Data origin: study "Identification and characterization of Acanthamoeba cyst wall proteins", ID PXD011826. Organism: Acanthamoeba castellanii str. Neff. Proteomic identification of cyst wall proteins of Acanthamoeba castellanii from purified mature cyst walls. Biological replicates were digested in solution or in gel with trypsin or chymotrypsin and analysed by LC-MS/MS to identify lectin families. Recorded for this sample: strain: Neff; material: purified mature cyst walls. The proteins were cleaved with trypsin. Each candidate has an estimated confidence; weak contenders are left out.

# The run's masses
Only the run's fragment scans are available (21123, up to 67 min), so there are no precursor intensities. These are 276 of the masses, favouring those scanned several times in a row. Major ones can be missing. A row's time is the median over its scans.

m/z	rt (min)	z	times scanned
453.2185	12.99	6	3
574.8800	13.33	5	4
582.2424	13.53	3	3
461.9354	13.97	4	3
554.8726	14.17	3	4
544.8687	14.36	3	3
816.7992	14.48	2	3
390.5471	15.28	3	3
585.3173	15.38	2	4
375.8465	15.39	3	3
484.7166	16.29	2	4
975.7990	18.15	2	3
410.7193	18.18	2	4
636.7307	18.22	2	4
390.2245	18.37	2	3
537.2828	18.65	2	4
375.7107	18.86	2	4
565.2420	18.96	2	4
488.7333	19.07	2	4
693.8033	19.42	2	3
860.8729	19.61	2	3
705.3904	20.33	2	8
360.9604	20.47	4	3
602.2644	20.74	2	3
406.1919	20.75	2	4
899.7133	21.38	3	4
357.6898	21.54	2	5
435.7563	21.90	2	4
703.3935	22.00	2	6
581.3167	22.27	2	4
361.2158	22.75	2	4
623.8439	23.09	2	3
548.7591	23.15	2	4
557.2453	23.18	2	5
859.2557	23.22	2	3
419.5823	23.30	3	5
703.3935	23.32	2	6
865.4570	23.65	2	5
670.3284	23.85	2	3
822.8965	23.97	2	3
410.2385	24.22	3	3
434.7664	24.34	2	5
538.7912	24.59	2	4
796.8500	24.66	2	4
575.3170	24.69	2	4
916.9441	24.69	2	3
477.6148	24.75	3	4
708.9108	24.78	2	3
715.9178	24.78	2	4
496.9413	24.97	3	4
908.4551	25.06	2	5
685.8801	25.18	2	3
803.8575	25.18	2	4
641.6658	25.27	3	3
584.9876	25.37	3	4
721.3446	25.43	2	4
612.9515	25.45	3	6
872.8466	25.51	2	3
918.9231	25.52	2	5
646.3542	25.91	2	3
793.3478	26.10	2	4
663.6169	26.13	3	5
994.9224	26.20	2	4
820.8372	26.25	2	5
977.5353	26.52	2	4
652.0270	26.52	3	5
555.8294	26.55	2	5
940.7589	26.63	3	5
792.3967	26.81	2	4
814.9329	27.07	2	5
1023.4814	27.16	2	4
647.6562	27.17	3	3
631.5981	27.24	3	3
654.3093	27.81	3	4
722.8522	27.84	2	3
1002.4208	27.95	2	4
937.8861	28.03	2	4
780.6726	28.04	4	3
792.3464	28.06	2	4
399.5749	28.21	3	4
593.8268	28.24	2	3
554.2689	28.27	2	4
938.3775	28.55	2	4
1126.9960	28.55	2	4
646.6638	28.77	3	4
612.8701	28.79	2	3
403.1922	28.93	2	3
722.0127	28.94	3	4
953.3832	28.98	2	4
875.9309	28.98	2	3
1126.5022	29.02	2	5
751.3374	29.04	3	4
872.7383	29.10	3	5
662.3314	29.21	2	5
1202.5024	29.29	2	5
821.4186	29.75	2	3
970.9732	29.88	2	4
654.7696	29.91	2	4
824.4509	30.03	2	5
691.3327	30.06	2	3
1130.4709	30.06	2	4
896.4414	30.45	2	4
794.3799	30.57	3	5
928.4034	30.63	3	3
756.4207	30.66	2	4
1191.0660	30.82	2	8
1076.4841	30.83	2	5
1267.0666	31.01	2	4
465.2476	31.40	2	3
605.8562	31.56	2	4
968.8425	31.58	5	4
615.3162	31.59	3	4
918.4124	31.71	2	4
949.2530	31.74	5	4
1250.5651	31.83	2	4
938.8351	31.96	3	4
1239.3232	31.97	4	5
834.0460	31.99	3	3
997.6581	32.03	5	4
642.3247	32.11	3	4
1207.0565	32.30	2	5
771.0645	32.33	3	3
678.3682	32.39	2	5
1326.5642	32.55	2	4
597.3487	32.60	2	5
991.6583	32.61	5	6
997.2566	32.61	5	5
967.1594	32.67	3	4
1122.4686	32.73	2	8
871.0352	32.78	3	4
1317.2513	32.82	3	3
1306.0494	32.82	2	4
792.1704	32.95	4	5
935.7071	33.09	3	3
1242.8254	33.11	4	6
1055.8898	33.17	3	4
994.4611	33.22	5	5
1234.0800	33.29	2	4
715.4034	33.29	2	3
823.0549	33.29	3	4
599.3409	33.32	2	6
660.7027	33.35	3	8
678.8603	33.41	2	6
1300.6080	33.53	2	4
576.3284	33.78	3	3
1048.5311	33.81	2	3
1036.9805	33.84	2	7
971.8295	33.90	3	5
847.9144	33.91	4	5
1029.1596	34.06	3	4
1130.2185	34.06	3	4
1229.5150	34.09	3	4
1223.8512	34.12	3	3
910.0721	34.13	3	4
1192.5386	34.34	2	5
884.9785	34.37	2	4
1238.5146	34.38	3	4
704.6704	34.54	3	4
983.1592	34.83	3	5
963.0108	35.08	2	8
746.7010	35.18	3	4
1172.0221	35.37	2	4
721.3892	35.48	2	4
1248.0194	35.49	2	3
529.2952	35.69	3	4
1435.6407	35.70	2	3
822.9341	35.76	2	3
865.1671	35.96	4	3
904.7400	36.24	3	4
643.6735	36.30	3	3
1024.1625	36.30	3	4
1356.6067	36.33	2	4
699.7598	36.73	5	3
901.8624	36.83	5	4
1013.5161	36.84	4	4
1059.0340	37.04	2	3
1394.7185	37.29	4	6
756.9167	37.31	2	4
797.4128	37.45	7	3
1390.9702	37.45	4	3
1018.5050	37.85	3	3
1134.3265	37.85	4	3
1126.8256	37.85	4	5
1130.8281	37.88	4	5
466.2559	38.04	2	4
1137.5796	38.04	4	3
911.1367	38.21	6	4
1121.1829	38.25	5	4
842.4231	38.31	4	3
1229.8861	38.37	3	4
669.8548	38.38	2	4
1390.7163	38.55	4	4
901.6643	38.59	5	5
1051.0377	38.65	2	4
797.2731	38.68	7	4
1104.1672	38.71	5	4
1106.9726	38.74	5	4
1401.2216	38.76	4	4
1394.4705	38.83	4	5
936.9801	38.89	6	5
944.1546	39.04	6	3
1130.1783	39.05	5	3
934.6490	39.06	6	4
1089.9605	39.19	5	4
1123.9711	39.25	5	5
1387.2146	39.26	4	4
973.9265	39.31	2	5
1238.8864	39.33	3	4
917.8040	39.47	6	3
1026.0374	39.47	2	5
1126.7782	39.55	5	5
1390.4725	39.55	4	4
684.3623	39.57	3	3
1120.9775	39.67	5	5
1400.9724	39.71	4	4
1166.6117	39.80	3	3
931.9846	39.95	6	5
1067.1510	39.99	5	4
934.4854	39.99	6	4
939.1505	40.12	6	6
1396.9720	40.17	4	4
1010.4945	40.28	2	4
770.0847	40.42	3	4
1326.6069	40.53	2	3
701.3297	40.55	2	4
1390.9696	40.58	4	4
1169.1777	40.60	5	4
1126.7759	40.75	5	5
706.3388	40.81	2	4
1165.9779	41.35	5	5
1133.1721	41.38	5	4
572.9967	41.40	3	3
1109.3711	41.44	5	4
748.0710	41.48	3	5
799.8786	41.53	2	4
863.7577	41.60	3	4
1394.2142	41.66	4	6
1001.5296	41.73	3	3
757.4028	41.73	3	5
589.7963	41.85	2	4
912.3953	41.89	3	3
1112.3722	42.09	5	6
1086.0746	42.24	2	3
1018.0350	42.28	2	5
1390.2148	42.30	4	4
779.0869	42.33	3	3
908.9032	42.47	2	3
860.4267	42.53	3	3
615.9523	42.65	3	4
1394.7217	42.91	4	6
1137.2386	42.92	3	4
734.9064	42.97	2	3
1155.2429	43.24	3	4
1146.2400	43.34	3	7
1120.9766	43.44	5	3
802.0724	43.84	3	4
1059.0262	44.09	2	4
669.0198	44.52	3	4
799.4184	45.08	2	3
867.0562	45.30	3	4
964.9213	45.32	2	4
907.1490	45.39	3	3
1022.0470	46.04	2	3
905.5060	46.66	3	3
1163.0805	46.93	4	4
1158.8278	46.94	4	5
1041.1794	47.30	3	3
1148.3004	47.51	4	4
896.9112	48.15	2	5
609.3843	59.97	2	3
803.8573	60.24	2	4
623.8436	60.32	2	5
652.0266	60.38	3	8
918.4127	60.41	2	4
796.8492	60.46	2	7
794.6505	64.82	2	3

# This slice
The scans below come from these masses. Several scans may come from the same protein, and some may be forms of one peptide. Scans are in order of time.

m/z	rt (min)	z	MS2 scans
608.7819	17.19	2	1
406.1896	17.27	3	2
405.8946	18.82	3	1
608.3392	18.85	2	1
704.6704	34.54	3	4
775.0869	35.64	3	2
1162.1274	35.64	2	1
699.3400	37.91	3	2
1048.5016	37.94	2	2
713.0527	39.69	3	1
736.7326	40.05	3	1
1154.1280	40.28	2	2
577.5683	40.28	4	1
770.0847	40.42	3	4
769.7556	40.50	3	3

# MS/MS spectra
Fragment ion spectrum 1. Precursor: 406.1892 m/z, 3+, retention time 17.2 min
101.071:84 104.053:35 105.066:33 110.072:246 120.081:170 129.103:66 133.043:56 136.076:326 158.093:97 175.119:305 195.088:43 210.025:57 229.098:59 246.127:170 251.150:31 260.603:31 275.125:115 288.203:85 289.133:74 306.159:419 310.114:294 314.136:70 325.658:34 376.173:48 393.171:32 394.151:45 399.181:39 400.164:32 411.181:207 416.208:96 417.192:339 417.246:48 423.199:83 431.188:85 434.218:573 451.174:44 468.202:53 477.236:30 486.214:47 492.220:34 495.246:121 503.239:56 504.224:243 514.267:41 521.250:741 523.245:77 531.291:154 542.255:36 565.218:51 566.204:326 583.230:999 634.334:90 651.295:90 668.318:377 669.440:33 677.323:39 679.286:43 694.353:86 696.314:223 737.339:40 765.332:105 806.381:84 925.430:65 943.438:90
Labelled peaks:
| m/z | ion |
|---|---|
| 175.119 | y1 +R |
| 306.159 | y2 +M |
| 434.218 | y3 +Q |
| 521.250 | y4 +S |
| 634.334 | y5 +L |
| 806.381 | y7 +GD |
| 943.438 | y8 +H |
| 411.181 | b3 +C[+57.0215]IH |
| 468.202 | b4 +G |
| 583.230 | b5 +D |
| 696.314 | b6 +L |
| 158.093 | y1-NH3 |
| 289.133 | y2-NH3 |
| 416.208 | y3-H2O |
| 417.192 | y3-NH3 |
| 503.239 | y4-H2O |
| 504.224 | y4-NH3 |
| 925.430 | y8-H2O |
| 393.171 | b3-H2O |
| 565.218 | b5-H2O |
| 765.332 | b7-H2O |
| 133.043 | a1 |
| 246.127 | a2 |
| 668.318 | a6 |
| 195.088 | int(HG) |
| 251.150 | int(IH) |
| 310.114 | int(HGD) |
| 423.199 | int(IHGD) |
| 101.071 | imm Q |
| 104.053 | imm M |
| 110.072 | imm H |
Suggested sequence: C[+57.0215]IHGDLSQMR (confidence 99%)

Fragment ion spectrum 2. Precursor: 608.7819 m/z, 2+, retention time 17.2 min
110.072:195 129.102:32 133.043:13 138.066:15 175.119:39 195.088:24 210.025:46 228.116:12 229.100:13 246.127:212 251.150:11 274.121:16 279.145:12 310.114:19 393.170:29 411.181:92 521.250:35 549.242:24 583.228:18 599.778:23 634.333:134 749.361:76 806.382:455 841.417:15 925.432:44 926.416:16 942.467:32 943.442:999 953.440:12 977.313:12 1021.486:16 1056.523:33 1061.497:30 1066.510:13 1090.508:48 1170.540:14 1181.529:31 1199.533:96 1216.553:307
The same neutral mass as scan 1, in a different charge state and at about the same time. Recurring here: that scan's b3, b5, y1, y4, y5, y7 and y8.
Labelled peaks:
| m/z | ion |
|---|---|
| 175.119 | y1 +R |
| 521.250 | y4 +SQM |
| 634.333 | y5 +L |
| 749.361 | y6 +D |
| 806.382 | y7 +G |
| 943.442 | y8 +H |
| 1056.523 | y9 +I |
| 274.121 | b2 +C[+57.0215]I |
| 411.181 | b3 +H |
| 583.228 | b5 +GD |
| 925.432 | y8-H2O |
| 926.416 | y8-NH3 |
| 393.170 | b3-H2O |
| 133.043 | a1 |
| 246.127 | a2 |
| 599.778 | precursor-H2O++ |
| 1216.553 | precursor |
| 195.088 | int(HG) |
| 251.150 | int(IH) |
| 310.114 | int(HGD) |
| 110.072 | imm H |
Suggested sequence: C[+57.0215]IHGDLSQMR (confidence 99%)

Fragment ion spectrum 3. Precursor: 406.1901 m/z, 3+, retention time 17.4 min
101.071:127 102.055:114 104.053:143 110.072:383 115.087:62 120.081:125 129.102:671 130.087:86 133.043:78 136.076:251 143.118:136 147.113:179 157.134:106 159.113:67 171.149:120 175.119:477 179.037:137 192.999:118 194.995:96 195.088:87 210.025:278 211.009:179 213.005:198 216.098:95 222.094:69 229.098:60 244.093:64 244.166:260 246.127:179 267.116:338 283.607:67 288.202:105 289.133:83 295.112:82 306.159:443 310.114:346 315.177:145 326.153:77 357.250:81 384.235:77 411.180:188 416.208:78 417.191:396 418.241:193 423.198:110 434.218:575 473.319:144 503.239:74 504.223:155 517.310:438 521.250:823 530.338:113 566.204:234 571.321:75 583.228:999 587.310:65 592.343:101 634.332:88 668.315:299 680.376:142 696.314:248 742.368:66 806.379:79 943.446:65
The same neutral mass as scan 2, in a different charge state and at about the same time. The peaks in common include scan 2's b3, b5, y1, y4, y5, y7 and y8.
Labelled peaks:
| m/z | ion |
|---|---|
| 175.119 | y1 +R |
| 306.159 | y2 +M |
| 434.218 | y3 +Q |
| 521.250 | y4 +S |
| 634.332 | y5 +L |
| 806.379 | y7 +GD |
| 943.446 | y8 +H |
| 411.180 | b3 +C[+57.0215]IH |
| 583.228 | b5 +GD |
| 696.314 | b6 +L |
| 289.133 | y2-NH3 |
| 416.208 | y3-H2O |
| 417.191 | y3-NH3 |
| 503.239 | y4-H2O |
| 504.223 | y4-NH3 |
| 133.043 | a1 |
| 246.127 | a2 |
| 668.315 | a6 |
| 195.088 | int(HG) |
| 216.098 | int(SQ) |
| 310.114 | int(HGD) |
| 423.198 | int(IHGD) |
| 101.071 | imm Q |
| 104.053 | imm M |
| 110.072 | imm H |
Suggested sequence: C[+57.0215]IHGDLSQMR (confidence 99%)

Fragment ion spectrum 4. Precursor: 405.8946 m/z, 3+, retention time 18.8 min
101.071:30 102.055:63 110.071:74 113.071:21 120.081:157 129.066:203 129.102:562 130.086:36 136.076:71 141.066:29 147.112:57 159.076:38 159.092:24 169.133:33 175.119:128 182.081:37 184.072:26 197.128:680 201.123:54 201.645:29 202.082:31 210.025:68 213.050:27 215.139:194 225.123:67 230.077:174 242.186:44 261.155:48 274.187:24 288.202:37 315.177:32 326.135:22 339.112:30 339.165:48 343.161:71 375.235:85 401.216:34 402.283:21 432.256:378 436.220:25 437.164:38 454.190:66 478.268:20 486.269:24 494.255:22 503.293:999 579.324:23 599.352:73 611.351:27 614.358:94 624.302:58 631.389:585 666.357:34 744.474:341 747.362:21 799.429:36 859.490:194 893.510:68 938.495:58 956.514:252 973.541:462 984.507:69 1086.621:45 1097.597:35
Labelled peaks:
| m/z | ion |
|---|---|
| 175.119 | y1 +R |
| 288.202 | y2 +L |
| 375.235 | y3 +S |
| 432.256 | y4 +G |
| 503.293 | y5 +A |
| 631.389 | y6 +K |
| 744.474 | y7 +L |
| 859.490 | y8 +D |
| 973.541 | y9 +N |
| 1086.621 | y10 +I |
| 486.269 | y5-NH3 |
| 614.358 | y6-NH3 |
| 956.514 | y9-NH3 |
| 478.268 | y9-H2O++ |
| 225.123 | b2-H2O |
| 339.165 | b3-H2O |
| 454.190 | b4-H2O |
| 102.055 | a1 |
| 215.139 | a2 |
| 101.071 | int(AG-CO) |
| 129.066 | int(AG) |
| 201.123 | int(SL) |
| 202.082 | int(ND-CO) |
| 230.077 | int(ND) |
| 242.186 | int(LK) |
| 343.161 | int(IND) |
Suggested sequence: EINDLKAGSLR (confidence 99%)

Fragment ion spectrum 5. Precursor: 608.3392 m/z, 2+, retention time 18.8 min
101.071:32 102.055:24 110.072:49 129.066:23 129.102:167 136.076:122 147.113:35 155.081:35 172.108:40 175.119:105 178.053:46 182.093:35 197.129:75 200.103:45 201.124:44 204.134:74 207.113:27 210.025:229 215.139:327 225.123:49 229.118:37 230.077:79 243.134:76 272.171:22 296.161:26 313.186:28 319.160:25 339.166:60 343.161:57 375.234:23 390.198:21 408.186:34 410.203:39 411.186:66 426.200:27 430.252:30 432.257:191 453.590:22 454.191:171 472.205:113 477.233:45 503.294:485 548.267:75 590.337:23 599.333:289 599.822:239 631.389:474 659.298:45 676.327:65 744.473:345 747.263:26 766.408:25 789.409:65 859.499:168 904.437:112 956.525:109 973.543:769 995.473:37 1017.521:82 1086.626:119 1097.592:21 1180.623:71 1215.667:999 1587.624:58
The same neutral mass as scan 4, at another charge and at about the same time. Recurring here: that scan's y3, y4, y5, y6, y7, y8, y9 and y10.
Labelled peaks:
| m/z | ion |
|---|---|
| 175.119 | y1 +R |
| 375.234 | y3 +SL |
| 432.257 | y4 +G |
| 503.294 | y5 +A |
| 631.389 | y6 +K |
| 744.473 | y7 +L |
| 859.499 | y8 +D |
| 430.252 | y8++ |
| 973.543 | y9 +N |
| 1086.626 | y10 +I |
| 243.134 | b2 +EI |
| 472.205 | b4 +ND |
| 225.123 | b2-H2O |
| 339.166 | b3-H2O |
| 454.191 | b4-H2O |
| 766.408 | b7-H2O |
| 102.055 | a1 |
| 215.139 | a2 |
| 599.333 | precursor-H2O++ |
| 599.822 | precursor-NH3++ |
| 1215.667 | precursor |
| 101.071 | int(AG-CO) |
| 129.066 | int(AG) |
| 201.124 | int(SL) |
| 229.118 | int(DL) |
| 230.077 | int(ND) |
| 343.161 | int(IND) |
Suggested sequence: EINDLKAGSLR (confidence 99%)
Another precursor seems to contribute: QAIDIQASADGK/2 at m/z 608.81, with y1 147.113, b2 200.103, y2 204.134, b3 313.186, y3 319.160, y4 390.198, y5 477.233, y6 548.267, y7 676.327, y8 789.409, y9 904.437, y10 1017.521

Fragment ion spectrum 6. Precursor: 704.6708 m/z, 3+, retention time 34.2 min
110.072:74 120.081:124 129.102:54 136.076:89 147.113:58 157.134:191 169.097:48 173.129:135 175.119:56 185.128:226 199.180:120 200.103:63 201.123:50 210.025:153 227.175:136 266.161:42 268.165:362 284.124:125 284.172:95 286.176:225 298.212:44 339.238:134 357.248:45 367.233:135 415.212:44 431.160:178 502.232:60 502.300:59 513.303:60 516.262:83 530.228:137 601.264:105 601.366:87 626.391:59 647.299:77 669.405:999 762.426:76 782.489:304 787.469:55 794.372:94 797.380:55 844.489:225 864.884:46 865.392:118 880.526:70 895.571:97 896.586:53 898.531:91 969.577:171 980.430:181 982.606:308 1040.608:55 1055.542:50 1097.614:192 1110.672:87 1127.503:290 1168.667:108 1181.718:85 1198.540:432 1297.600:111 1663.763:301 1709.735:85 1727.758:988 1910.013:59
Labelled peaks:
| m/z | ion |
|---|---|
| 147.113 | y1 +K |
| 284.172 | y2 +H |
| 415.212 | y3 +M |
| 516.262 | y4 +T |
| 647.299 | y5 +M |
| 794.372 | y6 +F |
| 980.430 | y8 +DA |
| 1127.503 | y9 +F |
| 1198.540 | y10 +A |
| 1297.600 | y11 +V |
| 1727.758 | y15 |
| 185.128 | b2 +LA |
| 286.176 | b3 +T |
| 129.102 | y1-H2O |
| 266.161 | y2-H2O |
| 1663.763 | y15-CH4SO |
| 1709.735 | y15-H2O |
| 268.165 | b3-H2O |
| 367.233 | b4-H2O |
| 797.380 | b8-H2O |
| 157.134 | a2 |
| 169.097 | int(PA) |
| 173.129 | int(TV-CO) |
| 201.123 | int(TV) |
| 284.124 | int(PAD) |
| 431.160 | int(PADM[+15.9949]) |
| 530.228 | int(PADM[+15.9949]V) |
| 601.264 | int(PADM[+15.9949]VA) |
| 110.072 | imm H |
| 120.081 | imm F |
Suggested sequence: LATVPADM[+15.9949]VAFDAFMTMHK (confidence 99%)

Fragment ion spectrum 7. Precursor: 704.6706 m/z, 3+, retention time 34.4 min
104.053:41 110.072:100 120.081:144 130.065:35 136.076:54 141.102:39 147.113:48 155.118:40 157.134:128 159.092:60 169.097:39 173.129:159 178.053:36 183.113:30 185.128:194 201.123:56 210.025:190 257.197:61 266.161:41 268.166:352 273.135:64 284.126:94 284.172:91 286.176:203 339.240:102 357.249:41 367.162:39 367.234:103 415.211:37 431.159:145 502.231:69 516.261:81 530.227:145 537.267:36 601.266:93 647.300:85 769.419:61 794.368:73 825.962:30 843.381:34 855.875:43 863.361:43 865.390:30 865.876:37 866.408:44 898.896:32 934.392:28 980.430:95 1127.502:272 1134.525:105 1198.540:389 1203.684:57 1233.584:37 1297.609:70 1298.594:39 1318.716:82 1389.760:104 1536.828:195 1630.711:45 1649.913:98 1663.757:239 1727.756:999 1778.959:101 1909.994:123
The same precursor as scan 6 and at about the same time. The peaks in common include that scan's y4, y5, y6, y8, y9, y10, y11 and y15.
Labelled peaks:
| m/z | ion |
|---|---|
| 147.113 | y1 +K |
| 284.172 | y2 +H |
| 415.211 | y3 +M |
| 516.261 | y4 +T |
| 647.300 | y5 +M |
| 794.368 | y6 +F |
| 980.430 | y8 +DA |
| 1127.502 | y9 +F |
| 1198.540 | y10 +A |
| 1297.609 | y11 +V |
| 1630.711 | y14 +ADM[+15.9949] |
| 1727.756 | y15 +P |
| 185.128 | b2 +LA |
| 286.176 | b3 +T |
| 266.161 | y2-H2O |
| 1663.757 | y15-CH4SO |
| 855.875 | y15-NH3++ |
| 268.166 | b3-H2O |
| 367.234 | b4-H2O |
| 157.134 | a2 |
| 141.102 | int(PA-CO) |
| 169.097 | int(PA) |
| 173.129 | int(TV-CO) |
| 183.113 | int(TV-H2O) |
| 201.123 | int(TV) |
| 284.126 | int(PAD) |
| 431.159 | int(PADM[+15.9949]) |
| 530.227 | int(PADM[+15.9949]V) |
| 601.266 | int(PADM[+15.9949]VA) |
| 104.053 | imm M |
| 110.072 | imm H |
| 120.081 | imm F |
Suggested sequence: LATVPADM[+15.9949]VAFDAFMTMHK (confidence 99%)

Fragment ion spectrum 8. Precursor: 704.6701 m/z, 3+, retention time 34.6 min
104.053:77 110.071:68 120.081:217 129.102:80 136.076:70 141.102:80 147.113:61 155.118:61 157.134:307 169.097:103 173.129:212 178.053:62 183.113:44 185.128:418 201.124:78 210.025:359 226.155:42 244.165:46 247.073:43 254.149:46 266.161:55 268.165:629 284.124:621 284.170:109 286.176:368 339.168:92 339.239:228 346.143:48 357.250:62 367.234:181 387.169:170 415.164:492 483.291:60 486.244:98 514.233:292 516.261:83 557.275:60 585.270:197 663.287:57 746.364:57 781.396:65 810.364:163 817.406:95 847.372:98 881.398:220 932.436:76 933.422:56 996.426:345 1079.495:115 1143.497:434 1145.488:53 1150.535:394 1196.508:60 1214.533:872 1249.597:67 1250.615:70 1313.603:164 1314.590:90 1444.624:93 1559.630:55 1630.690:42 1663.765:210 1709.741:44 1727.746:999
The same precursor as scan 7 and at about the same time. A modification may sit on another residue here, which would move the fragments between the two sites. The peaks in common include scan 7's b2, b3, y1, y2, y4, y14 and y15.
Labelled peaks:
| m/z | ion |
|---|---|
| 147.113 | y1 +K |
| 284.170 | y2 +H |
| 516.261 | y4 +TM |
| 663.287 | y5 +M[+15.9949] |
| 810.364 | y6 +F |
| 881.398 | y7 +A |
| 996.426 | y8 +D |
| 1143.497 | y9 +F |
| 1214.533 | y10 +A |
| 1313.603 | y11 +V |
| 1444.624 | y12 +M |
| 1630.690 | y14 +AD |
| 1727.746 | y15 +P |
| 185.128 | b2 +LA |
| 286.176 | b3 +T |
| 129.102 | y1-H2O |
| 266.161 | y2-H2O |
| 746.364 | y6-CH4SO |
| 817.406 | y7-CH4SO |
| 1079.495 | y9-CH4SO |
| 1150.535 | y10-CH4SO |
| 1196.508 | y10-H2O |
| 1249.597 | y11-CH4SO |
| 1663.765 | y15-CH4SO |
| 1709.741 | y15-H2O |
| 268.165 | b3-H2O |
| 367.234 | b4-H2O |
| 781.396 | b8-H2O |
| 157.134 | a2 |
| 141.102 | int(PA-CO) |
| 169.097 | int(PA) |
| 173.129 | int(TV-CO) |
| 183.113 | int(TV-H2O) |
| 201.124 | int(TV) |
| 247.073 | int(DM) |
| 284.124 | int(PAD) |
| 346.143 | int(DMV) |
| 415.164 | int(PADM) |
| 514.233 | int(PADMV) |
| 585.270 | int(PADMVA) |
| 104.053 | imm M |
| 110.071 | imm H |
| 120.081 | imm F |
Suggested sequence: LATVPADMVAFDAFM[+15.9949]TMHK (confidence 90%); else LATVPADMVAFDAFMTM[+15.9949]HK (confidence 10%)

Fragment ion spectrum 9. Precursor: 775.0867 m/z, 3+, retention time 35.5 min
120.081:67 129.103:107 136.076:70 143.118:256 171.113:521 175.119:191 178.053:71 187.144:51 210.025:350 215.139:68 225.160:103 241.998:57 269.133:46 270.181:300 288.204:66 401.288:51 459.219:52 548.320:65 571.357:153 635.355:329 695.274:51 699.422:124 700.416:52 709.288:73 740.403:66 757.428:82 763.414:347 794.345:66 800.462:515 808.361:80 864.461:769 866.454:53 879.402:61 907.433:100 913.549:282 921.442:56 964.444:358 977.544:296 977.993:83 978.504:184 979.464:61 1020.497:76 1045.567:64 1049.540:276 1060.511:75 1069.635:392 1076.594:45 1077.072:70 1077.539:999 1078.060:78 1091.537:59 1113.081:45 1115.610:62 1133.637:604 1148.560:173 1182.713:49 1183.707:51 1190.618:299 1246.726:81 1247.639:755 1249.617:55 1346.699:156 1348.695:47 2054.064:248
Labelled peaks:
| m/z | ion |
|---|---|
| 175.119 | y1 +R |
| 288.204 | y2 +L |
| 401.288 | y3 +L |
| 548.320 | y4 +M[+15.9949] |
| 635.355 | y5 +S |
| 763.414 | y6 +Q |
| 864.461 | y7 +T |
| 977.544 | y8 +L |
| 1133.637 | y10 +GV |
| 1246.726 | y11 +I |
| 2054.064 | y18 |
| 1077.072 | y19++ +V |
| 171.113 | b2 +VA |
| 270.181 | b3 +V |
| 964.444 | b9 |
| 1077.539 | b10 +L |
| 1190.618 | b11 +I |
| 1247.639 | b12 +G |
| 1346.699 | b13 +V |
| 571.357 | y5-CH4SO |
| 800.462 | y7-CH4SO |
| 913.549 | y8-CH4SO |
| 1069.635 | y10-CH4SO |
| 1182.713 | y11-CH4SO |
| 1060.511 | b10-NH3 |
| 143.118 | a2 |
| 1049.540 | a10 |
| 187.144 | int(LT-CO) |
| 215.139 | int(LT) |
| 1183.707 | y11-CH4SO iso1 |
Suggested sequence: VAVVDDNHNLIGVLTQSM[+15.9949]LLR (confidence 99%)

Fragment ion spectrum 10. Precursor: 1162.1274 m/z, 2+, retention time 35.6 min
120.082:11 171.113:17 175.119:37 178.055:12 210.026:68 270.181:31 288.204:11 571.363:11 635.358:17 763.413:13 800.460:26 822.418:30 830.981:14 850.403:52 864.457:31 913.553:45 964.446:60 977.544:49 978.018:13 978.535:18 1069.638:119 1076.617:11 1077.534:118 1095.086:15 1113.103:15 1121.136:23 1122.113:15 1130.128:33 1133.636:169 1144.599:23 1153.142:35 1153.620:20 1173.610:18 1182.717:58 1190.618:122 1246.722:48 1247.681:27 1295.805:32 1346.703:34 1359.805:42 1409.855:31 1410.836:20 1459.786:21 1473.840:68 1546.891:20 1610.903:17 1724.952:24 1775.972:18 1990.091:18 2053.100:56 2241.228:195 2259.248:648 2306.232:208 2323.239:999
Same neutral mass as scan 9, at another charge and at about the same time. Shared peaks include that scan's y1, y2, y5, y6, y7, y8, y10 and y11.
Labelled peaks:
| m/z | ion |
|---|---|
| 175.119 | y1 +R |
| 288.204 | y2 +L |
| 635.358 | y5 +SM[+15.9949]L |
| 763.413 | y6 +Q |
| 864.457 | y7 +T |
| 977.544 | y8 +L |
| 1076.617 | y9 +V |
| 1133.636 | y10 +G |
| 1246.722 | y11 +I |
| 1359.805 | y12 +L |
| 1473.840 | y13 +N |
| 1610.903 | y14 +H |
| 1724.952 | y15 +N |
| 978.018 | y17++ +DD |
| 171.113 | b2 +VA |
| 270.181 | b3 +V |
| 850.403 | b8 |
| 964.446 | b9 +N |
| 1077.534 | b10 +L |
| 1190.618 | b11 +I |
| 1346.703 | b13 +GV |
| 1459.786 | b14 +L |
| 800.460 | y7-CH4SO |
| 913.553 | y8-CH4SO |
| 1069.638 | y10-CH4SO |
| 1182.717 | y11-CH4SO |
| 1295.805 | y12-CH4SO |
| 1409.855 | y13-CH4SO |
| 1775.972 | y16-CH4SO |
| 1130.128 | precursor-CH4SO++ |
| 1153.620 | precursor-NH3++ |
| 2323.239 | precursor |
Suggested sequence: VAVVDDNHNLIGVLTQSM[+15.9949]LLR (confidence 99%)

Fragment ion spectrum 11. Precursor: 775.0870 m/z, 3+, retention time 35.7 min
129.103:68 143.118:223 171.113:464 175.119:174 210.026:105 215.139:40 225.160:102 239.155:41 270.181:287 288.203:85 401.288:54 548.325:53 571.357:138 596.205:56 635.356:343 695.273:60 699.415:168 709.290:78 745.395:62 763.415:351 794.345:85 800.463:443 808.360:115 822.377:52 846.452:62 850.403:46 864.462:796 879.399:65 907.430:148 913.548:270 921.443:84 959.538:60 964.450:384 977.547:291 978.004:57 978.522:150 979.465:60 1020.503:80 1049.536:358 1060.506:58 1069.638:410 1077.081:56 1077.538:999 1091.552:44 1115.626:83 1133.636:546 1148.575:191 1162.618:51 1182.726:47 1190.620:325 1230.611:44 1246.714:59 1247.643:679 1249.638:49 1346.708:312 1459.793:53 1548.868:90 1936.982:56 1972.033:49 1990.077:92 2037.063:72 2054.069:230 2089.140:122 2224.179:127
The same precursor as scan 9 and at about the same time. Shared peaks include that scan's y5, y6, y7, y8, y10, y11, y18 and y19++.
Labelled peaks:
| m/z | ion |
|---|---|
| 175.119 | y1 +R |
| 288.203 | y2 +L |
| 401.288 | y3 +L |
| 548.325 | y4 +M[+15.9949] |
| 635.356 | y5 +S |
| 763.415 | y6 +Q |
| 864.462 | y7 +T |
| 977.547 | y8 +L |
| 1133.636 | y10 +GV |
| 1246.714 | y11 +I |
| 978.004 | y17++ |
| 2054.069 | y18 +V |
| 1077.081 | y19++ +V |
| 2224.179 | y20 +A |
| 171.113 | b2 +VA |
| 270.181 | b3 +V |
| 850.403 | b8 |
| 964.450 | b9 +N |
| 1077.538 | b10 +L |
| 1190.620 | b11 +I |
| 1247.643 | b12 +G |
| 1346.708 | b13 +V |
| 1459.793 | b14 +L |
| 571.357 | y5-CH4SO |
| 699.415 | y6-CH4SO |
| 800.463 | y7-CH4SO |
| 846.452 | y7-H2O |
| 913.548 | y8-CH4SO |
| 959.538 | y8-H2O |
| 1069.638 | y10-CH4SO |
| 1115.626 | y10-H2O |
| 1182.726 | y11-CH4SO |
| 1936.982 | y17-H2O |
| 1990.077 | y18-CH4SO |
| 2037.063 | y18-NH3 |
| 2089.140 | y19-CH4SO |
| 1060.506 | b10-NH3 |
| 1230.611 | b12-NH3 |
| 143.118 | a2 |
| 1049.536 | a10 |
| 1162.618 | a11 |
| 215.139 | int(LT) |
Suggested sequence: VAVVDDNHNLIGVLTQSM[+15.9949]LLR (confidence 99%)

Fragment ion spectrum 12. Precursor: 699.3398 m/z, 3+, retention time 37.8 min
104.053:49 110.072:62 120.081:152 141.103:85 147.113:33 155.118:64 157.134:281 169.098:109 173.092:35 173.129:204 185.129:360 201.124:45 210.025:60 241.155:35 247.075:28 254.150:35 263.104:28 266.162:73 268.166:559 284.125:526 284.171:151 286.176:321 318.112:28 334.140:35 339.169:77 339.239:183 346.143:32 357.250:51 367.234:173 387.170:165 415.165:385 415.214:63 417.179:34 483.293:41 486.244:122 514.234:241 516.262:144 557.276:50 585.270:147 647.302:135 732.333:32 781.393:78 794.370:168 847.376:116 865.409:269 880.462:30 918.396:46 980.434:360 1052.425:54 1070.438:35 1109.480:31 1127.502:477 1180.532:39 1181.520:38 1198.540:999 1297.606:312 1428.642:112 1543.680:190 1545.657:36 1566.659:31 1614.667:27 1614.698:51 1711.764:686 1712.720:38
Compared with scan 8, the neutral mass is about 15.99 Da lighter. Recurring here: that scan's b2, b3, y1, y2 and y4. Shifted by that mass: scan 8's y5 to 647.302, y6 to 794.370, y7 to 865.409, y8 to 980.434, y9 to 1127.502.
Labelled peaks:
| m/z | ion |
|---|---|
| 147.113 | y1 +K |
| 284.171 | y2 +H |
| 415.214 | y3 +M |
| 516.262 | y4 +T |
| 647.302 | y5 +M |
| 794.370 | y6 +F |
| 865.409 | y7 +A |
| 980.434 | y8 +D |
| 1127.502 | y9 +F |
| 1198.540 | y10 +A |
| 1297.606 | y11 +V |
| 1428.642 | y12 +M |
| 1543.680 | y13 +D |
| 1614.698 | y14 +A |
| 1711.764 | y15 +P |
| 185.129 | b2 +LA |
| 286.176 | b3 +T |
| 266.162 | y2-H2O |
| 1180.532 | y10-H2O |
| 1181.520 | y10-NH3 |
| 847.376 | y15-H2O++ |
| 268.166 | b3-H2O |
| 367.234 | b4-H2O |
| 781.393 | b8-H2O |
| 880.462 | b9-H2O |
| 157.134 | a2 |
| 141.103 | int(PA-CO) |
| 169.098 | int(PA) |
| 173.092 | int(AT) |
| 173.129 | int(TV-CO) |
| 201.124 | int(TV) |
| 247.075 | int(DM) |
| 263.104 | int(FD) |
| 284.125 | int(PAD) |
| 318.112 | int(ADM) |
| 334.140 | int(AFD) |
| 346.143 | int(DMV) |
| 415.165 | int(PADM) |
| 417.179 | int(ADMV) |
| 514.234 | int(PADMV) |
| 585.270 | int(PADMVA) |
| 104.053 | imm M |
| 110.072 | imm H |
| 120.081 | imm F |
Suggested sequence: LATVPADMVAFDAFMTMHK (confidence 99%)

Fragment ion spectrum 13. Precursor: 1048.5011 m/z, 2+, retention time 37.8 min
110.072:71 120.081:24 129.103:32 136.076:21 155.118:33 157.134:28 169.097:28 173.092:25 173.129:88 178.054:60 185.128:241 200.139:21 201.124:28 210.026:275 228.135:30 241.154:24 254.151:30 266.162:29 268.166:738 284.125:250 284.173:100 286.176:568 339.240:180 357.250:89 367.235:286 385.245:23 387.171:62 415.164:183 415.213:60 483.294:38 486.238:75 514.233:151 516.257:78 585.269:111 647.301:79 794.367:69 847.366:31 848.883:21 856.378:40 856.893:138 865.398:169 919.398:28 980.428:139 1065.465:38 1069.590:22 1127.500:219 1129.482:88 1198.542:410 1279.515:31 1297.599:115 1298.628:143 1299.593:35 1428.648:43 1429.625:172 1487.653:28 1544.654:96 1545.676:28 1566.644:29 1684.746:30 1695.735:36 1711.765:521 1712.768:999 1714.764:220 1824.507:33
Same neutral mass as scan 12, at another charge and at about the same time. Shared peaks include that scan's y6, y7, y8, y9, y10, y11, y12 and y15.
Labelled peaks:
| m/z | ion |
|---|---|
| 284.173 | y2 +HK |
| 415.213 | y3 +M |
| 516.257 | y4 +T |
| 647.301 | y5 +M |
| 794.367 | y6 +F |
| 865.398 | y7 +A |
| 980.428 | y8 +D |
| 1127.500 | y9 +F |
| 1198.542 | y10 +A |
| 1297.599 | y11 +V |
| 1428.648 | y12 +M |
| 1711.765 | y15 +PAD |
| 856.378 | y15++ |
| 185.128 | b2 +LA |
| 286.176 | b3 +T |
| 385.245 | b4 +V |
| 129.103 | y1-H2O |
| 266.162 | y2-H2O |
| 268.166 | b3-H2O |
| 367.235 | b4-H2O |
| 157.134 | a2 |
| 357.250 | a4 |
| 169.097 | int(PA) |
| 173.092 | int(AT) |
| 173.129 | int(TV-CO) |
| 201.124 | int(TV) |
| 284.125 | int(PAD) |
| 415.164 | int(PADM) |
| 514.233 | int(PADMV) |
| 585.269 | int(PADMVA) |
| 110.072 | imm H |
| 120.081 | imm F |
| 1712.768 | y15 iso1 |
Suggested sequence: LATVPADMVAFDAFMTMHK (confidence 99%)

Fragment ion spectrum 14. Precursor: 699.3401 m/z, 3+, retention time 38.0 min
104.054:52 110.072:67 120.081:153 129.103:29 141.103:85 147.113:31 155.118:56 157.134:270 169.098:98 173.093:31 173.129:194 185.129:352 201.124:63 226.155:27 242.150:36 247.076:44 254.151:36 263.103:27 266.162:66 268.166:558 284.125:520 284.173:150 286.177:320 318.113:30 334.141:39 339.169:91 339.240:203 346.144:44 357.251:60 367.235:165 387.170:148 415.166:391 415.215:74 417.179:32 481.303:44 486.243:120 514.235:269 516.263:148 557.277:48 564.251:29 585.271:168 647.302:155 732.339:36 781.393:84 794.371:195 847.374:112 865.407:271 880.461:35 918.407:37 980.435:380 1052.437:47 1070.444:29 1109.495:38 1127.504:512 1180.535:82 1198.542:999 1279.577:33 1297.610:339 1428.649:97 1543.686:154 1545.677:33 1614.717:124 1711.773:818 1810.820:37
The same precursor as scan 12 and at about the same time. The peaks in common include that scan's y8, y9, y10, y11, y12, y13, y14 and y15.
Labelled peaks:
| m/z | ion |
|---|---|
| 147.113 | y1 +K |
| 284.173 | y2 +H |
| 415.215 | y3 +M |
| 516.263 | y4 +T |
| 647.302 | y5 +M |
| 794.371 | y6 +F |
| 865.407 | y7 +A |
| 980.435 | y8 +D |
| 1127.504 | y9 +F |
| 564.251 | y9++ |
| 1198.542 | y10 +A |
| 1297.610 | y11 +V |
| 1428.649 | y12 +M |
| 1543.686 | y13 +D |
| 1614.717 | y14 +A |
| 1711.773 | y15 +P |
| 185.129 | b2 +LA |
| 286.177 | b3 +T |
| 129.103 | y1-H2O |
| 266.162 | y2-H2O |
| 1109.495 | y9-H2O |
| 1180.535 | y10-H2O |
| 268.166 | b3-H2O |
| 367.235 | b4-H2O |
| 781.393 | b8-H2O |
| 880.461 | b9-H2O |
| 157.134 | a2 |
| 141.103 | int(PA-CO) |
| 169.098 | int(PA) |
| 173.093 | int(AT) |
| 173.129 | int(TV-CO) |
| 201.124 | int(TV) |
| 247.076 | int(DM) |
| 263.103 | int(FD) |
| 284.125 | int(PAD) |
| 318.113 | int(ADM) |
| 334.141 | int(AFD) |
| 346.144 | int(DMV) |
| 415.166 | int(PADM) |
| 417.179 | int(ADMV) |
| 514.235 | int(PADMV) |
| 585.271 | int(PADMVA) |
| 104.054 | imm M |
| 110.072 | imm H |
| 120.081 | imm F |
Suggested sequence: LATVPADMVAFDAFMTMHK (confidence 99%)

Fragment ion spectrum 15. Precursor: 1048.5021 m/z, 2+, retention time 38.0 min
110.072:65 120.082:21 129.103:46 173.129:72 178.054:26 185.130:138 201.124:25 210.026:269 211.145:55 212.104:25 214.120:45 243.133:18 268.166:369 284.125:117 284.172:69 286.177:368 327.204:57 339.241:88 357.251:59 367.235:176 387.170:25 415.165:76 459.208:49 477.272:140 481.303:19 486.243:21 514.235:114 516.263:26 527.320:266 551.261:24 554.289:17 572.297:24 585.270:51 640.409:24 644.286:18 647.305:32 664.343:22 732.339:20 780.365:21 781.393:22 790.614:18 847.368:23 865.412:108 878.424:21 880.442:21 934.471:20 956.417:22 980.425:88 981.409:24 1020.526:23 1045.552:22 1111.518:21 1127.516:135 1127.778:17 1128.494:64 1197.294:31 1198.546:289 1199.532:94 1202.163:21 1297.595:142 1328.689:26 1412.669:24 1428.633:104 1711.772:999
The same precursor as scan 13 and at about the same time. Shared peaks include that scan's y2, y4, y5, y7, y8, y9, y10 and y15.
Labelled peaks:
| m/z | ion |
|---|---|
| 284.172 | y2 +HK |
| 516.263 | y4 +TM |
| 647.305 | y5 +M |
| 865.412 | y7 +AF |
| 980.425 | y8 +D |
| 1127.516 | y9 +F |
| 1198.546 | y10 +A |
| 1711.772 | y15 |
| 185.130 | b2 +LA |
| 286.177 | b3 +T |
| 129.103 | y1-H2O |
| 268.166 | b3-H2O |
| 367.235 | b4-H2O |
| 781.393 | b8-H2O |
| 173.129 | int(TV-CO) |
| 201.124 | int(TV) |
| 284.125 | int(PAD) |
| 415.165 | int(PADM) |
| 514.235 | int(PADMV) |
| 585.270 | int(PADMVA) |
| 110.072 | imm H |
| 120.082 | imm F |
Suggested sequence: LATVPADMVAFDAFMTMHK (confidence 99%)

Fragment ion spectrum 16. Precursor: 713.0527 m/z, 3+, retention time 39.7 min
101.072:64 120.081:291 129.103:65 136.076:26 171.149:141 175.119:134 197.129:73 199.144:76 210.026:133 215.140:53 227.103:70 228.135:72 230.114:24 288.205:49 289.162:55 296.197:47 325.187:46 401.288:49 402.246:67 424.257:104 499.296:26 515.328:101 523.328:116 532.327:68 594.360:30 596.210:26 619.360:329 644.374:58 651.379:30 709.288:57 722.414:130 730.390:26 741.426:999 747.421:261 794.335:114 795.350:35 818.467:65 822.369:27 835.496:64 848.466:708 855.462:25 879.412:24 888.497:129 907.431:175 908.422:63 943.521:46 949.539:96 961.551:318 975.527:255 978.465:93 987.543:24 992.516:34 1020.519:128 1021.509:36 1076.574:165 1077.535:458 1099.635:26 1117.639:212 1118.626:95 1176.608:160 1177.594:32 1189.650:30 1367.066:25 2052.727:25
Against scan 9, this peptide measures about 186.10 Da lighter. Shared peaks include scan 9's y1, y2 and y3.
Labelled peaks:
| m/z | ion |
|---|---|
| 175.119 | y1 +R |
| 288.205 | y2 +L |
| 401.288 | y3 +L |
| 532.327 | y4 +M |
| 619.360 | y5 +S |
| 747.421 | y6 +Q |
| 848.466 | y7 +T |
| 961.551 | y8 +L |
| 1117.639 | y10 +GV |
| 199.144 | b2 +VV |
| 794.335 | b7 |
| 907.431 | b8 +L |
| 1020.519 | b9 +I |
| 1077.535 | b10 +G |
| 1176.608 | b11 +V |
| 730.390 | y6-NH3 |
| 1099.635 | y10-H2O |
| 171.149 | a2 |
| 992.516 | a9 |
| 197.129 | int(LT-H2O) |
| 215.140 | int(LT) |
| 228.135 | int(NL) |
| 230.114 | int(TQ) |
| 101.072 | imm Q |
Suggested sequence: VVDDNHNLIGVLTQSMLLR (confidence 99%)

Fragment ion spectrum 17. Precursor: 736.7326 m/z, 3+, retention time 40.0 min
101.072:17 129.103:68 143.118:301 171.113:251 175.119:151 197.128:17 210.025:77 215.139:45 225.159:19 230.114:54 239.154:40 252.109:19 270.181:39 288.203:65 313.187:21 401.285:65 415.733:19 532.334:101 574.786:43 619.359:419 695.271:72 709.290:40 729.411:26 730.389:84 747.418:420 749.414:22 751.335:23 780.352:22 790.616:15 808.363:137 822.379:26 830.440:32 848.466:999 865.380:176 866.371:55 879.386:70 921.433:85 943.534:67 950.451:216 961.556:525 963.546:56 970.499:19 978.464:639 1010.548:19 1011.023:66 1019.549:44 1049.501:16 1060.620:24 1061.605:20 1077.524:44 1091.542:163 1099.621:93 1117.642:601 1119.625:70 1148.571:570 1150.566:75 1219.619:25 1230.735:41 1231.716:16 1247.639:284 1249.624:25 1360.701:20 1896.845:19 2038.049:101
Compared with scan 16, the neutral mass is about 71.04 Da heavier. Recurring here: that scan's y1, y2, y3, y5, y6, y7, y8 and y10. Moved by the same mass: scan 16's b2 to 270.181 (b3 here), b7 to 865.380 (b8 here), b8 to 978.464 (b9 here), b9 to 1091.542 (b10 here), b10 to 1148.571 (b11 here).
Labelled peaks:
| m/z | ion |
|---|---|
| 175.119 | y1 +R |
| 288.203 | y2 +L |
| 401.285 | y3 +L |
| 619.359 | y5 +SM |
| 747.418 | y6 +Q |
| 848.466 | y7 +T |
| 961.556 | y8 +L |
| 1060.620 | y9 +V |
| 1117.642 | y10 +G |
| 1230.735 | y11 +I |
| 1019.549 | y18++ |
| 171.113 | b2 +AV |
| 270.181 | b3 +V |
| 751.335 | b7 |
| 865.380 | b8 +N |
| 978.464 | b9 +L |
| 1091.542 | b10 +I |
| 1148.571 | b11 +G |
| 574.786 | b11++ |
| 1247.639 | b12 +V |
| 729.411 | y6-H2O |
| 730.389 | y6-NH3 |
| 415.733 | y7-H2O++ |
| 943.534 | y8-H2O |
| 1099.621 | y10-H2O |
| 1011.023 | y18-NH3++ |
| 143.118 | a2 |
| 197.128 | int(LT-H2O) |
| 215.139 | int(LT) |
| 230.114 | int(TQ) |
| 252.109 | int(NH) |
| 101.072 | imm Q |
Suggested sequence: AVVDDNHNLIGVLTQSMLLR (confidence 99%)

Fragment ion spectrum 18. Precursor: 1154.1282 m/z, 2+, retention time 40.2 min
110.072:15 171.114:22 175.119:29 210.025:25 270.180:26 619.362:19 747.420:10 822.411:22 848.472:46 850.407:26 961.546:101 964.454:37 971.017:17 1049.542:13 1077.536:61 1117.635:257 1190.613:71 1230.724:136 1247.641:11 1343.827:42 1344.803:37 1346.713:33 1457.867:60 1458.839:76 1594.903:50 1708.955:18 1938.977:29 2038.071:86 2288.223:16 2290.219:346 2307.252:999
Compared with scan 9, this peptide measures about 16.00 Da lighter. Recurring here: that scan's b2, b3, b9, b10, b11, b12, b13 and y1. Shifted by that mass: that scan's y5 to 619.362, y6 to 747.420, y7 to 848.472, y8 to 961.546, y10 to 1117.635.
Labelled peaks:
| m/z | ion |
|---|---|
| 175.119 | y1 +R |
| 619.362 | y5 |
| 747.420 | y6 +Q |
| 848.472 | y7 +T |
| 961.546 | y8 +L |
| 1117.635 | y10 +GV |
| 1230.724 | y11 +I |
| 1343.827 | y12 +L |
| 1457.867 | y13 +N |
| 1594.903 | y14 +H |
| 1708.955 | y15 +N |
| 1938.977 | y17 +DD |
| 2038.071 | y18 +V |
| 171.114 | b2 +VA |
| 270.180 | b3 +V |
| 850.407 | b8 |
| 964.454 | b9 +N |
| 1077.536 | b10 +L |
| 1190.613 | b11 +I |
| 1247.641 | b12 +G |
| 1346.713 | b13 +V |
| 822.411 | a8 |
| 1049.542 | a10 |
| 2307.252 | precursor |
| 110.072 | imm H |
Suggested sequence: VAVVDDNHNLIGVLTQSMLLR (confidence 99%)

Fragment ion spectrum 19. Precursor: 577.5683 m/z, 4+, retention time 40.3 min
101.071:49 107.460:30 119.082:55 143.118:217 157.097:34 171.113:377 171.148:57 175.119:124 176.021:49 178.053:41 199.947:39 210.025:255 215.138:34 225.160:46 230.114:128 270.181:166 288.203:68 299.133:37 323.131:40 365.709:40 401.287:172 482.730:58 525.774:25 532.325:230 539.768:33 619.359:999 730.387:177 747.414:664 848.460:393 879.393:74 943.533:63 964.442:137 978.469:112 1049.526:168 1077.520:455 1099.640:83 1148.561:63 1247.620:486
The same neutral mass as scan 18, in a different charge state and at about the same time. Shared peaks include scan 18's b3, b9, b10, b12, y1, y5, y6 and y7.
Labelled peaks:
| m/z | ion |
|---|---|
| 175.119 | y1 +R |
| 288.203 | y2 +L |
| 401.287 | y3 +L |
| 532.325 | y4 +M |
| 619.359 | y5 +S |
| 747.414 | y6 +Q |
| 848.460 | y7 +T |
| 171.113 | b2 +VA |
| 270.181 | b3 +V |
| 964.442 | b9 |
| 482.730 | b9++ |
| 1077.520 | b10 +L |
| 1247.620 | b12 +IG |
| 730.387 | b14++ +VL |
| 943.533 | y8-H2O |
| 1099.640 | y10-H2O |
| 143.118 | a2 |
| 157.097 | int(GV) |
| 215.138 | int(LT) |
| 230.114 | int(TQ) |
| 101.071 | imm Q |
Suggested sequence: VAVVDDNHNLIGVLTQSMLLR (confidence 99%)

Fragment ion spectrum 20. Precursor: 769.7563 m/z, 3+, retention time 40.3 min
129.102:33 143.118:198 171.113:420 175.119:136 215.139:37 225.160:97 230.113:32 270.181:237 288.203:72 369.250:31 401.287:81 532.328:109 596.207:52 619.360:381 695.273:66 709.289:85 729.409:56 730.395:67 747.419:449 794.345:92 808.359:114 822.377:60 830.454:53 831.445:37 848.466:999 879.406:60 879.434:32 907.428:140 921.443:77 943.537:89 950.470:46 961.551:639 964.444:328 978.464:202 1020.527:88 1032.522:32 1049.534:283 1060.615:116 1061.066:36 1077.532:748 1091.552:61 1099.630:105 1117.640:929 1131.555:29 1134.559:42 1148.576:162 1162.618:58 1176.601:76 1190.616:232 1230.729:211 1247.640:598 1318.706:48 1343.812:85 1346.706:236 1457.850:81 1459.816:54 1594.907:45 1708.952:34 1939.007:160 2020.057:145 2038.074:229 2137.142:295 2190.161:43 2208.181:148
Same neutral mass as scan 19, at another charge and at about the same time. Shared peaks include that scan's b14++, y1, y2, y3, y4, y5, y6 and y7.
Labelled peaks:
| m/z | ion |
|---|---|
| 175.119 | y1 +R |
| 288.203 | y2 +L |
| 401.287 | y3 +L |
| 532.328 | y4 +M |
| 619.360 | y5 +S |
| 747.419 | y6 +Q |
| 848.466 | y7 +T |
| 961.551 | y8 +L |
| 1060.615 | y9 +V |
| 1117.640 | y10 +G |
| 1230.729 | y11 +I |
| 1343.812 | y12 +L |
| 1457.850 | y13 +N |
| 1594.907 | y14 +H |
| 1708.952 | y15 +N |
| 1939.007 | y17 +DD |
| 2038.074 | y18 +V |
| 2137.142 | y19 +V |
| 2208.181 | y20 +A |
| 171.113 | b2 +VA |
| 270.181 | b3 +V |
| 369.250 | b4 +V |
| 964.444 | b9 |
| 1077.532 | b10 +L |
| 1190.616 | b11 +I |
| 1247.640 | b12 +G |
| 1346.706 | b13 +V |
| 730.395 | b14++ +L |
| 2020.057 | b19 |
| 729.409 | y6-H2O |
| 830.454 | y7-H2O |
| 831.445 | y7-NH3 |
| 943.537 | y8-H2O |
| 1099.630 | y10-H2O |
| 2190.161 | y20-H2O |
| 143.118 | a2 |
| 1049.534 | a10 |
| 1162.618 | a11 |
| 1318.706 | a13 |
| 215.139 | int(LT) |
| 230.113 | int(TQ) |
Suggested sequence: VAVVDDNHNLIGVLTQSMLLR (confidence 99%)

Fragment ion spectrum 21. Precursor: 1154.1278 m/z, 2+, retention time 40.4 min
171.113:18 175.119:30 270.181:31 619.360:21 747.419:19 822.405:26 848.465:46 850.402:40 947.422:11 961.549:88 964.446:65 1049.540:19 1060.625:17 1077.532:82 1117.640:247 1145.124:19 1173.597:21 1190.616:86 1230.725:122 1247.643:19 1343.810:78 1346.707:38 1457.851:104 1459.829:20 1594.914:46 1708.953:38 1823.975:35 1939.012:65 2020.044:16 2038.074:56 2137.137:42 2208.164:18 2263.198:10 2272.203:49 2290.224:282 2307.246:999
The same precursor as scan 18 and at about the same time. Recurring here: scan 18's y10, y11, y12, y13, y14, y15, y17 and y18.
Labelled peaks:
| m/z | ion |
|---|---|
| 175.119 | y1 +R |
| 619.360 | y5 |
| 747.419 | y6 +Q |
| 848.465 | y7 +T |
| 961.549 | y8 +L |
| 1060.625 | y9 +V |
| 1117.640 | y10 +G |
| 1230.725 | y11 +I |
| 1343.810 | y12 +L |
| 1457.851 | y13 +N |
| 1594.914 | y14 +H |
| 1708.953 | y15 +N |
| 1823.975 | y16 +D |
| 1939.012 | y17 +D |
| 2038.074 | y18 +V |
| 2137.137 | y19 +V |
| 2208.164 | y20 +A |
| 171.113 | b2 +VA |
| 270.181 | b3 +V |
| 850.402 | b8 |
| 964.446 | b9 +N |
| 1077.532 | b10 +L |
| 1190.616 | b11 +I |
| 1247.643 | b12 +G |
| 1346.707 | b13 +V |
| 2020.044 | b19 |
| 947.422 | b9-NH3 |
| 1173.597 | b11-NH3 |
| 822.405 | a8 |
| 1049.540 | a10 |
| 1145.124 | precursor-H2O++ |
| 2307.246 | precursor |
Suggested sequence: VAVVDDNHNLIGVLTQSMLLR (confidence 99%)

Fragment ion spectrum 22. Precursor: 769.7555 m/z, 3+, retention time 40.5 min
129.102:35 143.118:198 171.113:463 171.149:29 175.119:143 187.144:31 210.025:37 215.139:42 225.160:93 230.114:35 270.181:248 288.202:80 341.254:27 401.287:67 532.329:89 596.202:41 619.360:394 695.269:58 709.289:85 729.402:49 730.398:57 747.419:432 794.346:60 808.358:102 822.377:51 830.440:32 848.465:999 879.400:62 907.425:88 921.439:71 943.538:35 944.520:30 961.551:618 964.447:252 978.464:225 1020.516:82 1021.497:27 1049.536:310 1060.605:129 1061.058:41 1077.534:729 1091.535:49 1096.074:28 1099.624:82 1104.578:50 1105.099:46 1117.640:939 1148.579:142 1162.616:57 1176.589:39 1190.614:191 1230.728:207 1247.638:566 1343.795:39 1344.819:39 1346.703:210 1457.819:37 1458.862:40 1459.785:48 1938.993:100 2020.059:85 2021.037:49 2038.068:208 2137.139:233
Same neutral mass as scan 19, at another charge and at about the same time. The peaks in common include that scan's b14++, y1, y2, y3, y4, y5, y6 and y7.
Labelled peaks:
| m/z | ion |
|---|---|
| 175.119 | y1 +R |
| 288.202 | y2 +L |
| 401.287 | y3 +L |
| 532.329 | y4 +M |
| 619.360 | y5 +S |
| 747.419 | y6 +Q |
| 848.465 | y7 +T |
| 961.551 | y8 +L |
| 1117.640 | y10 +GV |
| 1230.728 | y11 +I |
| 1343.795 | y12 +L |
| 1938.993 | y17 |
| 2038.068 | y18 +V |
| 2137.139 | y19 +V |
| 171.113 | b2 +VA |
| 270.181 | b3 +V |
| 964.447 | b9 |
| 1077.534 | b10 +L |
| 1190.614 | b11 +I |
| 1247.638 | b12 +G |
| 1346.703 | b13 +V |
| 1459.785 | b14 +L |
| 730.398 | b14++ |
| 2020.059 | b19 |
| 729.402 | y6-H2O |
| 943.538 | y8-H2O |
| 944.520 | y8-NH3 |
| 1099.624 | y10-H2O |
| 2021.037 | y18-NH3 |
| 1096.074 | y20-NH3++ |
| 143.118 | a2 |
| 1049.536 | a10 |
| 1162.616 | a11 |
| 187.144 | int(LT-CO) |
| 215.139 | int(LT) |
| 230.114 | int(TQ) |
Suggested sequence: VAVVDDNHNLIGVLTQSMLLR (confidence 99%)

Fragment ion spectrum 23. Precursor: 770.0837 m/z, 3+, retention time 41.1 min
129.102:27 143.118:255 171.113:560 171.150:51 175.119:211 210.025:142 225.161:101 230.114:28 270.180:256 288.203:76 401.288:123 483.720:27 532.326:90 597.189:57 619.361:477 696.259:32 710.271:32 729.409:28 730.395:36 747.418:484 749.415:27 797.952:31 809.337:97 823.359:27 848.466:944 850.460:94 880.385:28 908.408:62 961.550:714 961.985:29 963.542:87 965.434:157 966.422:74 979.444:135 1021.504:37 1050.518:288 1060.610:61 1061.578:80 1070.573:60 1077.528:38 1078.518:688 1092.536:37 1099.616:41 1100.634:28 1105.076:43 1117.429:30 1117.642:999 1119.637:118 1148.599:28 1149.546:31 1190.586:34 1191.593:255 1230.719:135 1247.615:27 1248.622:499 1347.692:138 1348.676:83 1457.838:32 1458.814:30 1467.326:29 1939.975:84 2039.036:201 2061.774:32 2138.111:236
Compared with scan 20, the neutral mass is about 0.98 Da heavier. Recurring here: that scan's y5, y6, y7, y8, y9, y10, y11 and y13. Moved by the same mass: that scan's b9 to 965.434, b10 to 1078.518, b11 to 1191.593, b12 to 1248.622, b13 to 1347.692.
Labelled peaks:
| m/z | ion |
|---|---|
| 175.119 | y1 +R |
| 288.203 | y2 +L |
| 401.288 | y3 +L |
| 532.326 | y4 +M |
| 619.361 | y5 +S |
| 747.418 | y6 +Q |
| 848.466 | y7 +T |
| 961.550 | y8 +L |
| 1060.610 | y9 +V |
| 1117.642 | y10 +G |
| 1230.719 | y11 +I |
| 1457.838 | y13 +NL |
| 797.952 | y14++ +H |
| 1939.975 | y17 +DDN[+0.9840] |
| 2039.036 | y18 +V |
| 2138.111 | y19 +V |
| 1105.076 | y20++ +A |
| 171.113 | b2 +VA |
| 270.180 | b3 +V |
| 965.434 | b9 |
| 1078.518 | b10 +L |
| 1191.593 | b11 +I |
| 1248.622 | b12 +G |
| 1347.692 | b13 +V |
| 729.409 | y6-H2O |
| 730.395 | y6-NH3 |
| 1099.616 | y10-H2O |
| 961.985 | y17-NH3++ |
| 143.118 | a2 |
| 1050.518 | a10 |
| 230.114 | int(TQ) |
Suggested sequence: VAVVDDN[+0.9840]HNLIGVLTQSMLLR (confidence 80%); else VAVVDDNHN[+0.9840]LIGVLTQSMLLR (confidence 15%)

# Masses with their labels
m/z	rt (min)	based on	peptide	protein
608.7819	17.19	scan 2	C[+57.0215]IHGDLSQMR	CBS domain containing protein (L8GM13)
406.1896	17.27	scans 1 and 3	C[+57.0215]IHGDLSQMR	CBS domain containing protein (L8GM13)
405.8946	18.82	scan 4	EINDLKAGSLR	CBS domain containing protein (L8GM13)
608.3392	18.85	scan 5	EINDLKAGSLR	CBS domain containing protein (L8GM13)
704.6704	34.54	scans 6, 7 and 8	LATVPADM[+15.9949]VAFDAFMTMHK	CBS domain containing protein (L8GM13)
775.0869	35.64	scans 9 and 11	VAVVDDNHNLIGVLTQSM[+15.9949]LLR	CBS domain containing protein (L8GM13)
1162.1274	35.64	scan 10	VAVVDDNHNLIGVLTQSM[+15.9949]LLR	CBS domain containing protein (L8GM13)
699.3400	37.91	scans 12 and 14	LATVPADMVAFDAFMTMHK	CBS domain containing protein (L8GM13)
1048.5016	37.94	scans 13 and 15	LATVPADMVAFDAFMTMHK	CBS domain containing protein (L8GM13)
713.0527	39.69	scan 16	VVDDNHNLIGVLTQSMLLR	CBS domain containing protein (L8GM13)
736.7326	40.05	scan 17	AVVDDNHNLIGVLTQSMLLR	CBS domain containing protein (L8GM13)
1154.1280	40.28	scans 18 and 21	VAVVDDNHNLIGVLTQSMLLR	CBS domain containing protein (L8GM13)
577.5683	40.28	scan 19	VAVVDDNHNLIGVLTQSMLLR	CBS domain containing protein (L8GM13)
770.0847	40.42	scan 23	VAVVDDN[+0.9840]HNLIGVLTQSMLLR (site uncertain)	CBS domain containing protein (L8GM13)
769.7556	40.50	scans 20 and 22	VAVVDDNHNLIGVLTQSMLLR	CBS domain containing protein (L8GM13)

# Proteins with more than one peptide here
- Scans 1, 2, 3, 4, 5, 6, 7, 8, 9, 10, 11, 12, 13, 14, 15, 16, 17, 18, 19, 20, 21, 22 and 23: 6 peptides of CBS domain containing protein (ACA1_077280, L8GM13). These scans cover residues 143-184 and 191-209 of its 318 residues.